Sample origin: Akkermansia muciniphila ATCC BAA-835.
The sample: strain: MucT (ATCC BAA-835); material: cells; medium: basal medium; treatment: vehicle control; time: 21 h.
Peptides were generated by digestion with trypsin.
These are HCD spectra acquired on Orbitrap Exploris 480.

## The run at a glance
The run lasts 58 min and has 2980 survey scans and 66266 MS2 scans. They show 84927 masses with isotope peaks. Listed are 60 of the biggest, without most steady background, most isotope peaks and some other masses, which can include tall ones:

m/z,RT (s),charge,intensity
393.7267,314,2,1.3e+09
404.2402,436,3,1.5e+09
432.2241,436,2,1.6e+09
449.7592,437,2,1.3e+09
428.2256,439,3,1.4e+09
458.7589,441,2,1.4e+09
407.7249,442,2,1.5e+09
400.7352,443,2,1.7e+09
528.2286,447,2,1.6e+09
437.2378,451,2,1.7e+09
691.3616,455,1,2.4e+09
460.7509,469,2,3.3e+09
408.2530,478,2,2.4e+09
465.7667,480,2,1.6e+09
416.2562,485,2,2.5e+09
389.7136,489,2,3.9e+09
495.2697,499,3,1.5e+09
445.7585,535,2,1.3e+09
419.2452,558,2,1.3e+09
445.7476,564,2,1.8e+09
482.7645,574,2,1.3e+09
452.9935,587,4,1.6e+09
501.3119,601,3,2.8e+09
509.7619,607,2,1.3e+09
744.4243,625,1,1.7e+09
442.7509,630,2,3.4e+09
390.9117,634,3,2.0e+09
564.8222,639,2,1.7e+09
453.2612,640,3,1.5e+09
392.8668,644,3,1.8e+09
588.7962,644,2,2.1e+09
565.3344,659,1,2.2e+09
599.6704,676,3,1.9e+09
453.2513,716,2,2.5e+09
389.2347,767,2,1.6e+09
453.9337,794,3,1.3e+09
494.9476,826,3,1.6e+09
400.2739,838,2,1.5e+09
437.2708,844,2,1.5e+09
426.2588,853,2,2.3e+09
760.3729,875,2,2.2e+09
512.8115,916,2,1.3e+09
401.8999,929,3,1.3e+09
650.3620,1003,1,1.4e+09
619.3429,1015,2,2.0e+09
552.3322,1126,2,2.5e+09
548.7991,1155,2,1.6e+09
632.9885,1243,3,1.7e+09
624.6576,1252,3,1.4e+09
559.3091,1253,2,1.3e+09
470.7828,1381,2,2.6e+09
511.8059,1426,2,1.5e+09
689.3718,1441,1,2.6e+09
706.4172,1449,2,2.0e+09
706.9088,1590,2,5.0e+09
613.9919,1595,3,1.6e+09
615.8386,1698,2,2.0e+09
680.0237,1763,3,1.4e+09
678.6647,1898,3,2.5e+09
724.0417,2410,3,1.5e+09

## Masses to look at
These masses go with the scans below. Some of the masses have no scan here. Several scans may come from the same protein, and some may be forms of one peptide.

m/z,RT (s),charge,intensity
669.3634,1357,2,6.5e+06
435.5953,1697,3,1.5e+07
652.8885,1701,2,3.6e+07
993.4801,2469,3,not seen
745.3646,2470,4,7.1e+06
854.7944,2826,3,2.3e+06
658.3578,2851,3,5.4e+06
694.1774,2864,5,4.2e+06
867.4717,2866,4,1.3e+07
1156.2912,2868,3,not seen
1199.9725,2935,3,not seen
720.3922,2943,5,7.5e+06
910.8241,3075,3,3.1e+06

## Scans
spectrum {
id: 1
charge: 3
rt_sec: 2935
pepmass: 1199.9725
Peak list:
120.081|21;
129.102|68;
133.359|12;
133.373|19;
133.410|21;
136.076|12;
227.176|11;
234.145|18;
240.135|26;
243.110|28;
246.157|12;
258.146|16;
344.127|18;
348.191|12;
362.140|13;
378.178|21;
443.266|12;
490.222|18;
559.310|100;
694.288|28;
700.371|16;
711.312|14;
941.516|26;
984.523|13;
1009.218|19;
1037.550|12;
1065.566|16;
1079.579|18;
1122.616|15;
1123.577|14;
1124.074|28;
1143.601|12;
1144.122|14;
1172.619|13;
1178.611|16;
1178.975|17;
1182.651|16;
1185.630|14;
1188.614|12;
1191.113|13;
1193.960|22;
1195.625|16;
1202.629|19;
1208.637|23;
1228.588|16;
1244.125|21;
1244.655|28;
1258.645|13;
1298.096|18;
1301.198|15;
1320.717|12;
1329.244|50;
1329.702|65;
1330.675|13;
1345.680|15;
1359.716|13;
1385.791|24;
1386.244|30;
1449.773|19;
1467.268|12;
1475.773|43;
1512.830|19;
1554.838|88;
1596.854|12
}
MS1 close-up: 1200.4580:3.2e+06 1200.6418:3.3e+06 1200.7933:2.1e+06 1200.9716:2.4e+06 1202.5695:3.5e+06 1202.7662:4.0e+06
Call: MTEKPIQLGLAGLGTVGSGVYETLCRNHALLEAR, probability 0.90
From: Homoserine dehydrogenase (Amuc_1964, B2UNR1)
Peak identities: 1554.838: y30++, 1329.702: b26-NH3++, 1124.074: y21++ iso1, 240.135: int(GTV-H2O), 941.516: b8, 1208.637: b24++, 1193.960: precursor-H2O+++, 1244.125: y24++, 1449.773: y28++, 344.127: b3-H2O, 1182.651: b11, 258.146: int(GTV), 700.371: b6, 1123.577: y21++, 362.140: b3, 246.157: y2, 1143.601: b23-NH3++, 136.076: imm(Y)

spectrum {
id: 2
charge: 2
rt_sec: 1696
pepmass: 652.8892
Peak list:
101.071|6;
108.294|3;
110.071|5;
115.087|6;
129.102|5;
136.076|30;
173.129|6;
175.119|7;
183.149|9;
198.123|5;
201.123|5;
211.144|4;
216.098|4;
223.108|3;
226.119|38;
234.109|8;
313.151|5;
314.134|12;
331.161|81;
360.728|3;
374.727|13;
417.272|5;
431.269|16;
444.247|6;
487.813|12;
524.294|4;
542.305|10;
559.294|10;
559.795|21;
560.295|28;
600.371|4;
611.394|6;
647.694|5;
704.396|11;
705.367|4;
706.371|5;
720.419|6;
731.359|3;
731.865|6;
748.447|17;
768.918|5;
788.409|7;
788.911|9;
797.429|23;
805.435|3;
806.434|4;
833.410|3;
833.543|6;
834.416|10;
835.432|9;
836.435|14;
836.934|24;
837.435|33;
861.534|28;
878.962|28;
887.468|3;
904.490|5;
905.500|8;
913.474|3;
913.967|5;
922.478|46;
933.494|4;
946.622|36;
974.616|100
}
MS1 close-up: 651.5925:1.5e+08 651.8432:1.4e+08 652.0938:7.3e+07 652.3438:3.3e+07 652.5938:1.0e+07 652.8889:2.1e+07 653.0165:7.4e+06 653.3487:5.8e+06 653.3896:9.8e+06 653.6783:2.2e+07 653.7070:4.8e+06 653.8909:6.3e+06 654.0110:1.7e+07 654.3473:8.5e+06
Call: VLRIEHLLPQS, probability 0.99
From: Homoserine dehydrogenase (Amuc_1964, B2UNR1)
Peak identities: 974.616: b8, 331.161: y3, 946.622: a8, 861.534: b7, 748.447: b6, 431.269: b7++, 374.727: b6++, 487.813: b8++, 314.134: y3-NH3, 234.109: y2, 611.394: b5, 444.247: y4, 101.071: imm(Q), 313.151: y3-H2O, 110.071: imm(H), 216.098: y2-H2O, 600.371: b10++

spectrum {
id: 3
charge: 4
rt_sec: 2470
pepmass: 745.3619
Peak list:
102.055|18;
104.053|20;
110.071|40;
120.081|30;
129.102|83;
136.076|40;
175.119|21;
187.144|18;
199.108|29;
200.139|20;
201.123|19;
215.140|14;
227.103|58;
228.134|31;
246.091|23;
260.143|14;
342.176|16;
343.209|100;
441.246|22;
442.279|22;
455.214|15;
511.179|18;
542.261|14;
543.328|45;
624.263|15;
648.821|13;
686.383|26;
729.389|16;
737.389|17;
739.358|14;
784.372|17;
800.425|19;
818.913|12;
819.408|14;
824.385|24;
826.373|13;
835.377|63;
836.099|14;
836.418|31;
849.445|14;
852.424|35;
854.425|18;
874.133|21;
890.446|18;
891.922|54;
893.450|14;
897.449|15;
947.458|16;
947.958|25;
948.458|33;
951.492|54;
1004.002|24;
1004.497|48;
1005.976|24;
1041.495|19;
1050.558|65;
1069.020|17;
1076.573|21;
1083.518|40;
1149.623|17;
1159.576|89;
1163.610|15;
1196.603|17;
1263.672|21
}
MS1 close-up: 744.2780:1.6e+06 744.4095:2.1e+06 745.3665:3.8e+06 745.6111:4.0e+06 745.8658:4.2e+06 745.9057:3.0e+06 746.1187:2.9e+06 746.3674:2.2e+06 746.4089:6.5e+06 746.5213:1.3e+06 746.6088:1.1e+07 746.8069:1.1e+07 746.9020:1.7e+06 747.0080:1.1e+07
Call: MKPYYTLADLLDEEHPFDAGETVPAR, probability 0.99
From: Shikimate dehydrogenase (NADP(+)) (aroE, B2UNR8)
Peak identities: 343.209: y3, 1159.576: y11, 835.377: y15++, 891.922: y16++, 543.328: y5, 1083.518: b9, 136.076: imm(Y), 110.071: imm(H), 948.458: y17++, 120.081: imm(F), 1005.976: y18++, 442.279: y4, 175.119: y1, 104.053: imm(M), 1041.495: y19++, 201.123: int(TV), 800.425: y8, 102.055: imm(E), 511.179: int(DEEH), 187.144: int(TL-CO), 1196.603: b10, 784.372: b6, 729.389: y7, 897.449: b7, 260.143: b2, 215.140: int(TL), 542.261: b9++, 826.373: y15-H2O++, 648.821: y12++
Probable co-eluting peptide: NLNVVVDFVSASAR (2+), giving 228.134: b2, 342.176: b3, 441.246: b4, 852.424: y8, 951.492: y9, 1050.558: y10, 1149.623: y11, 1263.672: y12

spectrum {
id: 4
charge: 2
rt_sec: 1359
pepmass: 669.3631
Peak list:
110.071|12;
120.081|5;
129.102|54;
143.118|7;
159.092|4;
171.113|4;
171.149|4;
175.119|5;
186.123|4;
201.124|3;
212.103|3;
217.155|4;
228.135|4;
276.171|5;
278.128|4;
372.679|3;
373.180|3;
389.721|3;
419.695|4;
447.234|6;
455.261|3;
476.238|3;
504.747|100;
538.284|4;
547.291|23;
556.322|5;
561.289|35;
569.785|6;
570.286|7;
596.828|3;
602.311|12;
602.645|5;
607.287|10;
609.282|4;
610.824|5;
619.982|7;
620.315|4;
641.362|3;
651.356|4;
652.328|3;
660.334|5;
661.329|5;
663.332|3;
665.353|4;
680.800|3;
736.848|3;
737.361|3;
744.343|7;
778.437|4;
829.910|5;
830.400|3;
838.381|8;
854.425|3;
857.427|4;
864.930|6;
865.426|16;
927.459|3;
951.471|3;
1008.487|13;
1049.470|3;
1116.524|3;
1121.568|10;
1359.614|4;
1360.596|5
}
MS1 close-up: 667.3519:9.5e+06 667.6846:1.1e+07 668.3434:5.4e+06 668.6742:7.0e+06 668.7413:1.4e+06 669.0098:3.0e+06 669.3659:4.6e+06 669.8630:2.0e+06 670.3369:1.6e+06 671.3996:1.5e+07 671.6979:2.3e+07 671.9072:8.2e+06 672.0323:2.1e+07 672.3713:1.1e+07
Call: AVSNRHIDDLVV, probability 0.99
From: KpsF/GutQ family protein (Amuc_0523, B2UNZ1)
Peak identities: 504.747: b9++, 561.289: b10++, 1008.487: b9, 602.311: b11-NH3++, 110.071: imm(H), 1121.568: b10, 143.118: a2, 447.234: b8++, 610.824: b11++, 217.155: y2, 665.353: b6, 171.113: b2, 778.437: b7, 389.721: b7++

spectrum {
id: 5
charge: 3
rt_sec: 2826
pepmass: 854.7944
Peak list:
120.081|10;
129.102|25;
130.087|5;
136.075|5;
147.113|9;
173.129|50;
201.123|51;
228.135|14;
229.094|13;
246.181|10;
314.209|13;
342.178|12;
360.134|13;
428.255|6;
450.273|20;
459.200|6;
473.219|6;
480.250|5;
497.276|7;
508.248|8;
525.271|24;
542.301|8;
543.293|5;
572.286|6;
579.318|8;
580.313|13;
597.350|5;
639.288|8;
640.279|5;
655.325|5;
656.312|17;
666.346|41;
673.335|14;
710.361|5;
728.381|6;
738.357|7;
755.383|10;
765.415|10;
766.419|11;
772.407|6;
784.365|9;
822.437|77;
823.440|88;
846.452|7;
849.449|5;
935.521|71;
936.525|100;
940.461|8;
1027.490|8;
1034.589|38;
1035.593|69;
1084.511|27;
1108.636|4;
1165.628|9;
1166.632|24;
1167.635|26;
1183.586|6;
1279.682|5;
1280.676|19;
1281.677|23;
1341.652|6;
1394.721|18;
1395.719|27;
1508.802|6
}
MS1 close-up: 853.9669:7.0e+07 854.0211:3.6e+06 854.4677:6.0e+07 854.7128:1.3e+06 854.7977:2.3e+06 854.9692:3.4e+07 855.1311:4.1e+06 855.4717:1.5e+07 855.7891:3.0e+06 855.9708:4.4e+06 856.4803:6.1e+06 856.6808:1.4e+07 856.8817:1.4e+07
Call: TEKPIQLGLAGLGTVGSGVYETLCR, probability 0.90
From: Homoserine dehydrogenase (Amuc_1964, B2UNR1)
Peak identities: 1034.589: b10-NH3, 1084.511: y10, 1166.632: y23++, 784.365: y6, 940.461: y8, 1027.490: y9, 1183.586: y11, 1341.652: y13, 136.075: imm(Y), 1108.636: b11

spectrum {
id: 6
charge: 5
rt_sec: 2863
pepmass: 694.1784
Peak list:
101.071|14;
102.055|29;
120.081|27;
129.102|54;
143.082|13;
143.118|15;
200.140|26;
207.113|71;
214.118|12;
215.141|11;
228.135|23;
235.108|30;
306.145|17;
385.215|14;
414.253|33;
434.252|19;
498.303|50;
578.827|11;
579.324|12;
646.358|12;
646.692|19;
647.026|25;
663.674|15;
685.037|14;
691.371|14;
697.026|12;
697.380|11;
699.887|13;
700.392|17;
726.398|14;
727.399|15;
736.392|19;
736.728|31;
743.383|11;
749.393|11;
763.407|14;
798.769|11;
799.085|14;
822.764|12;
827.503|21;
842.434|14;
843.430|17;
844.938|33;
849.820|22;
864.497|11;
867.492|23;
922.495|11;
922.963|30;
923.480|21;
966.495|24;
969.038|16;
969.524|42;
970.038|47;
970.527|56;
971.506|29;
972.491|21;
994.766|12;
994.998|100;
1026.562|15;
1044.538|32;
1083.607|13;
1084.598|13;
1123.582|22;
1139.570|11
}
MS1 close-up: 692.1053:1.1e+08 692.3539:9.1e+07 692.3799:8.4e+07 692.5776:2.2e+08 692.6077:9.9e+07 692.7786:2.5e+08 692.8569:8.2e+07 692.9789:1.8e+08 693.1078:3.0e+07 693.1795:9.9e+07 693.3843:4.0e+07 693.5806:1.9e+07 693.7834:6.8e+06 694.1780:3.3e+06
Call: TEKPIQLGLAGLGTVGSGVYETLCRNHALLEAR, probability 0.90
From: Homoserine dehydrogenase (Amuc_1964, B2UNR1)
Peak identities: 994.998: y18++, 844.938: y14++, 1044.538: y19++, 922.963: y16++, 102.055: imm(E), 966.495: y17++, 867.492: b8, 228.135: int(GLG), 1123.582: y21++, 434.252: b8++, 663.674: y18+++, 101.071: imm(Q), 763.407: y13++, 697.380: b6, 749.393: y21+++

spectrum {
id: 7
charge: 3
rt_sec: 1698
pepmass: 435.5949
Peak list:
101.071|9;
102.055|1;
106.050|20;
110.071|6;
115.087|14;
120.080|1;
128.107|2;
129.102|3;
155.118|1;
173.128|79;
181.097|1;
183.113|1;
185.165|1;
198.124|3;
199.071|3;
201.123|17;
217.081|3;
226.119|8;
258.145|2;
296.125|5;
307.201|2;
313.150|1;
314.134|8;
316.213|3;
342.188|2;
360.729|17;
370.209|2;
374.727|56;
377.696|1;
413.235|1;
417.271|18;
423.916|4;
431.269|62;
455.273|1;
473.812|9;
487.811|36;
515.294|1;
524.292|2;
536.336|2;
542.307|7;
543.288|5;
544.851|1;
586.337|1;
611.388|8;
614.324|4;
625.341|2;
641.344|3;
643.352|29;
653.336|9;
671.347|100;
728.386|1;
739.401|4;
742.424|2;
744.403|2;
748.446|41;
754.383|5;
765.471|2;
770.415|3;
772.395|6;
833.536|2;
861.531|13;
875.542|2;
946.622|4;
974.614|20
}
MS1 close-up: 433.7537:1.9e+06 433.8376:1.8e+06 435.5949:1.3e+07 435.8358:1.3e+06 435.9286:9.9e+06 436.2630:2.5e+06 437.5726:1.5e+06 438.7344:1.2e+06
Same neutral mass as scan 2, at another charge and at about the same time. The peaks in common include scan 2's b5, b6, b6++, b7, b7++, b8 and b8++.
Call: VLRIEHLLPQS, probability 0.99
From: Homoserine dehydrogenase (Amuc_1964, B2UNR1)
Peak identities: 431.269: b7++, 374.727: b6++, 748.446: b6, 487.811: b8++, 106.050: y1, 974.614: b8, 861.531: b7, 101.071: imm(Q), 314.134: y3-NH3, 611.388: b5, 226.119: int(PQ), 110.071: imm(H), 946.622: a8, 217.081: y2-NH3, 198.124: int(PQ-CO), 833.536: a7, 536.336: b9++, 102.055: imm(E), 313.150: y3-H2O, 185.165: a2

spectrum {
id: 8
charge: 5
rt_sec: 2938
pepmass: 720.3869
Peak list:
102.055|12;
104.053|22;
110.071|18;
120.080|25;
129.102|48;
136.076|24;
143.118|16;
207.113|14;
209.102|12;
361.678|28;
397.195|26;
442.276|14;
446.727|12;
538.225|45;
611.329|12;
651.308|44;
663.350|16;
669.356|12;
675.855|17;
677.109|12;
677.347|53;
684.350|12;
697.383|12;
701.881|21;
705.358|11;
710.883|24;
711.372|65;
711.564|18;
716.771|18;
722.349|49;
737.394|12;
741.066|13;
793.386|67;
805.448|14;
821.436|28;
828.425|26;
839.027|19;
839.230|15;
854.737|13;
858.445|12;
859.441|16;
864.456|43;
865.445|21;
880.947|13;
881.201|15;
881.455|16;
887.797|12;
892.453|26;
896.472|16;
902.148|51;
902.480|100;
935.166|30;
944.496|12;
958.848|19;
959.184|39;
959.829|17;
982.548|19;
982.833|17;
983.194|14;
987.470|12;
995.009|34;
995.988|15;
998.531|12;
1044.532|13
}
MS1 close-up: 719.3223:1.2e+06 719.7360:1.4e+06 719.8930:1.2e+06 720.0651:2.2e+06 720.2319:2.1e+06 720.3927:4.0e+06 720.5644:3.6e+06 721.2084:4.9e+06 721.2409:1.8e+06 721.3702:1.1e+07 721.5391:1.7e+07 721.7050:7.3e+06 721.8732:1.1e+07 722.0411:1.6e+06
Compared with scan 6, this peptide measures about 131.04 Da heavier. Shared peaks include that scan's y18++ and y19++. Moved by the same mass: scan 6's b6 to 828.425 (b7 here), b8 to 998.531 (b9 here).
Call: MTEKPIQLGLAGLGTVGSGVYETLCRNHALLEAR, probability 0.60; other, probability 0.40
From: Homoserine dehydrogenase (Amuc_1964, B2UNR1), if the peptide is right
Peak identities: 995.009: y18++, 828.425: b7, 136.076: imm(Y), 104.053: imm(M), 716.771: precursor-H2O^5, 110.071: imm(H), 805.448: b16++, 1044.532: y19++, 102.055: imm(E), 611.329: b12-H2O++, 998.531: b9

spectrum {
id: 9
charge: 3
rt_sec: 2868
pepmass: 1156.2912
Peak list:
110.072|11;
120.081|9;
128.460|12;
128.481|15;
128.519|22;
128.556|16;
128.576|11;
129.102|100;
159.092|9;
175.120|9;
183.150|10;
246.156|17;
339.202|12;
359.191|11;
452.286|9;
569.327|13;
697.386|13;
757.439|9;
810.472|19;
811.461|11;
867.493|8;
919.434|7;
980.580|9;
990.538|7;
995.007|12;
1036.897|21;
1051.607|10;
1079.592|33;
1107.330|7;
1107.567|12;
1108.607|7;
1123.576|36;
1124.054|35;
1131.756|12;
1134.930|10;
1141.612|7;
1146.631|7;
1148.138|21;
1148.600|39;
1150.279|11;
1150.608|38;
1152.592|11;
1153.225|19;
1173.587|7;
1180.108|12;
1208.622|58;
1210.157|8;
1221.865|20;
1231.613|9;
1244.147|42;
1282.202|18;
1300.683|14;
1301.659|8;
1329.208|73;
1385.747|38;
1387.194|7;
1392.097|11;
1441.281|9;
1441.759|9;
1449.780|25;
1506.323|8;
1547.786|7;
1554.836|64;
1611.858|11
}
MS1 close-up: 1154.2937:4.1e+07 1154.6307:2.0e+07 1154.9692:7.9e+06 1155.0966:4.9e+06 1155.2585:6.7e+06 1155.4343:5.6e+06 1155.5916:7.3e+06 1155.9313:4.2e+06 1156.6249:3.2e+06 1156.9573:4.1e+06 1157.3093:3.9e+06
The same neutral mass as scan 6, in a different charge state and at about the same time. The peaks in common include that scan's b6, b8, y18++ and y21++.
Call: TEKPIQLGLAGLGTVGSGVYETLCRNHALLEAR, probability 0.90
From: Homoserine dehydrogenase (Amuc_1964, B2UNR1)
Peak identities: 1329.208: y26++, 1554.836: y30++, 1208.622: y23++, 1244.147: y24++, 1385.747: y27++, 1150.608: precursor-NH3+++, 1123.576: y21++, 1079.592: y9, 1449.780: y28++, 1036.897: y30+++, 810.472: b7, 246.156: y2, 1300.683: y25++, 697.386: b6, 569.327: b5, 995.007: y18++, 1180.108: y22++, 339.202: int(PIQ), 110.072: imm(H), 1150.279: precursor-H2O+++, 359.191: b3, 1051.607: b10, 980.580: b9, 1441.281: y28-NH3++, 175.120: y1, 452.286: int(PIQL), 867.493: b8, 1506.323: y29++

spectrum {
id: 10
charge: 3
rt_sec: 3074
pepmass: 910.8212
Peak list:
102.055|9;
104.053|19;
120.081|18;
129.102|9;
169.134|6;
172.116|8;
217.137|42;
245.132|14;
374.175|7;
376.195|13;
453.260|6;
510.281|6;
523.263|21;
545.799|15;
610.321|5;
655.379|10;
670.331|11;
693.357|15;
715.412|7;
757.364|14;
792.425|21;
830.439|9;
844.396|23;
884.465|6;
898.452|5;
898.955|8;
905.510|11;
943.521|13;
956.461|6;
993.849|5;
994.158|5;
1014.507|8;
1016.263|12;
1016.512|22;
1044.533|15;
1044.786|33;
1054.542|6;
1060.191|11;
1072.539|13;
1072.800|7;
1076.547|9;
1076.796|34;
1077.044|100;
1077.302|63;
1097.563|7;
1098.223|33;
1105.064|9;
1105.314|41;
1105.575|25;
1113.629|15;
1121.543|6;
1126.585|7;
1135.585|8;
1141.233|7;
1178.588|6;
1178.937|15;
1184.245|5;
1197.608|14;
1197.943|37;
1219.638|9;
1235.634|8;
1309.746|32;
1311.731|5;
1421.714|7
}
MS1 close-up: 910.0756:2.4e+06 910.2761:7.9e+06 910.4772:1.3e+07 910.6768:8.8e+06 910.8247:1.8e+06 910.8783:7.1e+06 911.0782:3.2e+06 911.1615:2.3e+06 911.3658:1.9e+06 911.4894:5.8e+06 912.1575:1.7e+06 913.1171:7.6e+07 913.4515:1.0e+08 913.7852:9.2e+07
Call: HIDDLVVLNAEMAPVGIIDLQDLAR, probability 0.90
From: KpsF/GutQ family protein (Amuc_0523, B2UNZ1)
Peak identities: 1309.746: y12, 792.425: b7, 104.053: imm(M), 693.357: b6, 1113.629: y10, 545.799: b10++, 943.521: y8, 905.510: b8, 655.379: y12++, 830.439: y7, 102.055: imm(E), 1219.638: b11, 1421.714: b13, 715.412: y6, 510.281: b9++, 453.260: b8++, 610.321: b11++

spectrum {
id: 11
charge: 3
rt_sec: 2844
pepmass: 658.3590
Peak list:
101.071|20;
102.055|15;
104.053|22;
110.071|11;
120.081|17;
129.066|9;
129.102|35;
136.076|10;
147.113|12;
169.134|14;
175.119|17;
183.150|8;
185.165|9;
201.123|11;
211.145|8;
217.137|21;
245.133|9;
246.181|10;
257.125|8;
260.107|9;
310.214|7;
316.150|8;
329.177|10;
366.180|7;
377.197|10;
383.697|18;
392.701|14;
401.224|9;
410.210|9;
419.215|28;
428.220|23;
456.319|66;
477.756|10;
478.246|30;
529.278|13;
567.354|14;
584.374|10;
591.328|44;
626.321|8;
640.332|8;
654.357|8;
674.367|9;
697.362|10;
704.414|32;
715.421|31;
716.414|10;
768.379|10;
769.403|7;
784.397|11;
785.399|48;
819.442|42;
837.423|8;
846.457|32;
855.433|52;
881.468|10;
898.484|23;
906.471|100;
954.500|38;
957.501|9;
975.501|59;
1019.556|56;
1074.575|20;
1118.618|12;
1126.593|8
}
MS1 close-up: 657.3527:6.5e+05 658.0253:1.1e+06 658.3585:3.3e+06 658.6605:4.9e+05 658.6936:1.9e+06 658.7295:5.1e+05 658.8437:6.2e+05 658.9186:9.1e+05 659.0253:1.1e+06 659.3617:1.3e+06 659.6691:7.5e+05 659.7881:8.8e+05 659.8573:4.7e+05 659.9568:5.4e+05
Call: GAGKNPTASAVISDIITAMR, probability 0.99
From: Homoserine dehydrogenase (Amuc_1964, B2UNR1)
Peak identities: 906.471: y8, 1019.556: y9, 855.433: b10, 591.328: y5, 819.442: y7, 954.500: b11, 704.414: y6, 478.246: y4, 419.215: b10-H2O++, 428.220: b5, 104.053: imm(M), 101.071: a2, 383.697: b9-H2O++, 175.119: y1, 392.701: b9++, 1118.618: y10, 784.397: b9, 201.123: int(IS), 377.197: y3, 477.756: b11++, 697.362: b8, 401.224: y7-H2O++, 674.367: y13++, 129.066: b2, 410.210: b5-H2O, 837.423: b10-H2O, 626.321: b7, 316.150: int(ISD)

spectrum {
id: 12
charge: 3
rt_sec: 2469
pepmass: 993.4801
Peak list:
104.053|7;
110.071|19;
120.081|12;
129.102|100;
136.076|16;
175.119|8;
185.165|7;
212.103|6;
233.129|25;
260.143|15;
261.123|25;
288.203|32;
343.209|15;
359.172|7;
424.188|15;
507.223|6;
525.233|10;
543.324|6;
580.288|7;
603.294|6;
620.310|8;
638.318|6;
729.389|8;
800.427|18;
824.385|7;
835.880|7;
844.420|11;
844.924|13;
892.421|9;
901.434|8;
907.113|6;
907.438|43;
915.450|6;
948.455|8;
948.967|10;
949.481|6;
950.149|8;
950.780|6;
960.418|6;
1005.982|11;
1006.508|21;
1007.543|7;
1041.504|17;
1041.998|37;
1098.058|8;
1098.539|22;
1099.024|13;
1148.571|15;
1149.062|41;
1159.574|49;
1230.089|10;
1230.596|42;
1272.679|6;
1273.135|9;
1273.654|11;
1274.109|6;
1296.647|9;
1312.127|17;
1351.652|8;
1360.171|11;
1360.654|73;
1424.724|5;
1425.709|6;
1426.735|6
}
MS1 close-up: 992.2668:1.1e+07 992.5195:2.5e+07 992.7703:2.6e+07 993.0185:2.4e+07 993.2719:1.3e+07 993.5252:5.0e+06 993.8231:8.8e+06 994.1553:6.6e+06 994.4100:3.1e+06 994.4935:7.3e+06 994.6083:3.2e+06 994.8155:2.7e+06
The same neutral mass as scan 3, in a different charge state and at about the same time. Recurring here: that scan's y3, y5, y7, y8, y11, y17++, y18++ and y19++.
Call: MKPYYTLADLLDEEHPFDAGETVPAR, probability 0.99
From: Shikimate dehydrogenase (NADP(+)) (aroE, B2UNR8)
Peak identities: 1159.574: y11, 1041.998: y19++ iso1, 110.071: imm(H), 800.427: y8, 1041.504: y19++, 136.076: imm(Y), 1148.571: y21++, 260.143: b2, 343.209: y3, 424.188: int(PYY), 120.081: imm(F), 1005.982: y18++, 1360.171: y24++, 525.233: int(PYYT), 1230.089: y22++, 1296.647: y12, 901.434: b15-H2O++, 729.389: y7, 948.455: y17++, 1351.652: y24-NH3++, 175.119: y1, 580.288: y11++, 104.053: imm(M), 915.450: y9, 543.324: y5, 638.318: int(PYYTL), 1424.724: b12

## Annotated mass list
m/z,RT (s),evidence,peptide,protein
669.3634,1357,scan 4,AVSNRHIDDLVV,KpsF/GutQ family protein (B2UNZ1)
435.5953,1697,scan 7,VLRIEHLLPQS,Homoserine dehydrogenase (B2UNR1)
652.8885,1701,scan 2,VLRIEHLLPQS,Homoserine dehydrogenase (B2UNR1)
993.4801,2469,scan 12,MKPYYTLADLLDEEHPFDAGETVPAR,aroE
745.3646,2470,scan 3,MKPYYTLADLLDEEHPFDAGETVPAR,aroE
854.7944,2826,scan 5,TEKPIQLGLAGLGTVGSGVYETLCR,Homoserine dehydrogenase (B2UNR1)
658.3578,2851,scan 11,GAGKNPTASAVISDIITAMR,Homoserine dehydrogenase (B2UNR1)
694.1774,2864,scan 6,TEKPIQLGLAGLGTVGSGVYETLCRNHALLEAR,Homoserine dehydrogenase (B2UNR1)
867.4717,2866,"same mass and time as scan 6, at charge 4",TEKPIQLGLAGLGTVGSGVYETLCRNHALLEAR,Homoserine dehydrogenase (B2UNR1)
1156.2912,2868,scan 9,TEKPIQLGLAGLGTVGSGVYETLCRNHALLEAR,Homoserine dehydrogenase (B2UNR1)
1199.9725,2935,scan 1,MTEKPIQLGLAGLGTVGSGVYETLCRNHALLEAR,Homoserine dehydrogenase (B2UNR1)
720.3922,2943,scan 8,MTEKPIQLGLAGLGTVGSGVYETLCRNHALLEAR (uncertain),"Homoserine dehydrogenase (B2UNR1), if the peptide is right"
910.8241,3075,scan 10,HIDDLVVLNAEMAPVGIIDLQDLAR,KpsF/GutQ family protein (B2UNZ1)

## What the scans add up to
- Scans 1, 2, 5, 6, 7, 9 and 11: 5 peptides of Homoserine dehydrogenase (Amuc_1964, B2UNR1). These scans cover residues 1-34, 305-324 and 432-442 of its 442 residues. Scan 8 may belong here too.
- Scans 4 and 10: 2 peptides of KpsF/GutQ family protein (Amuc_0523, B2UNZ1). These scans cover residues 290-319 of its 323 residues.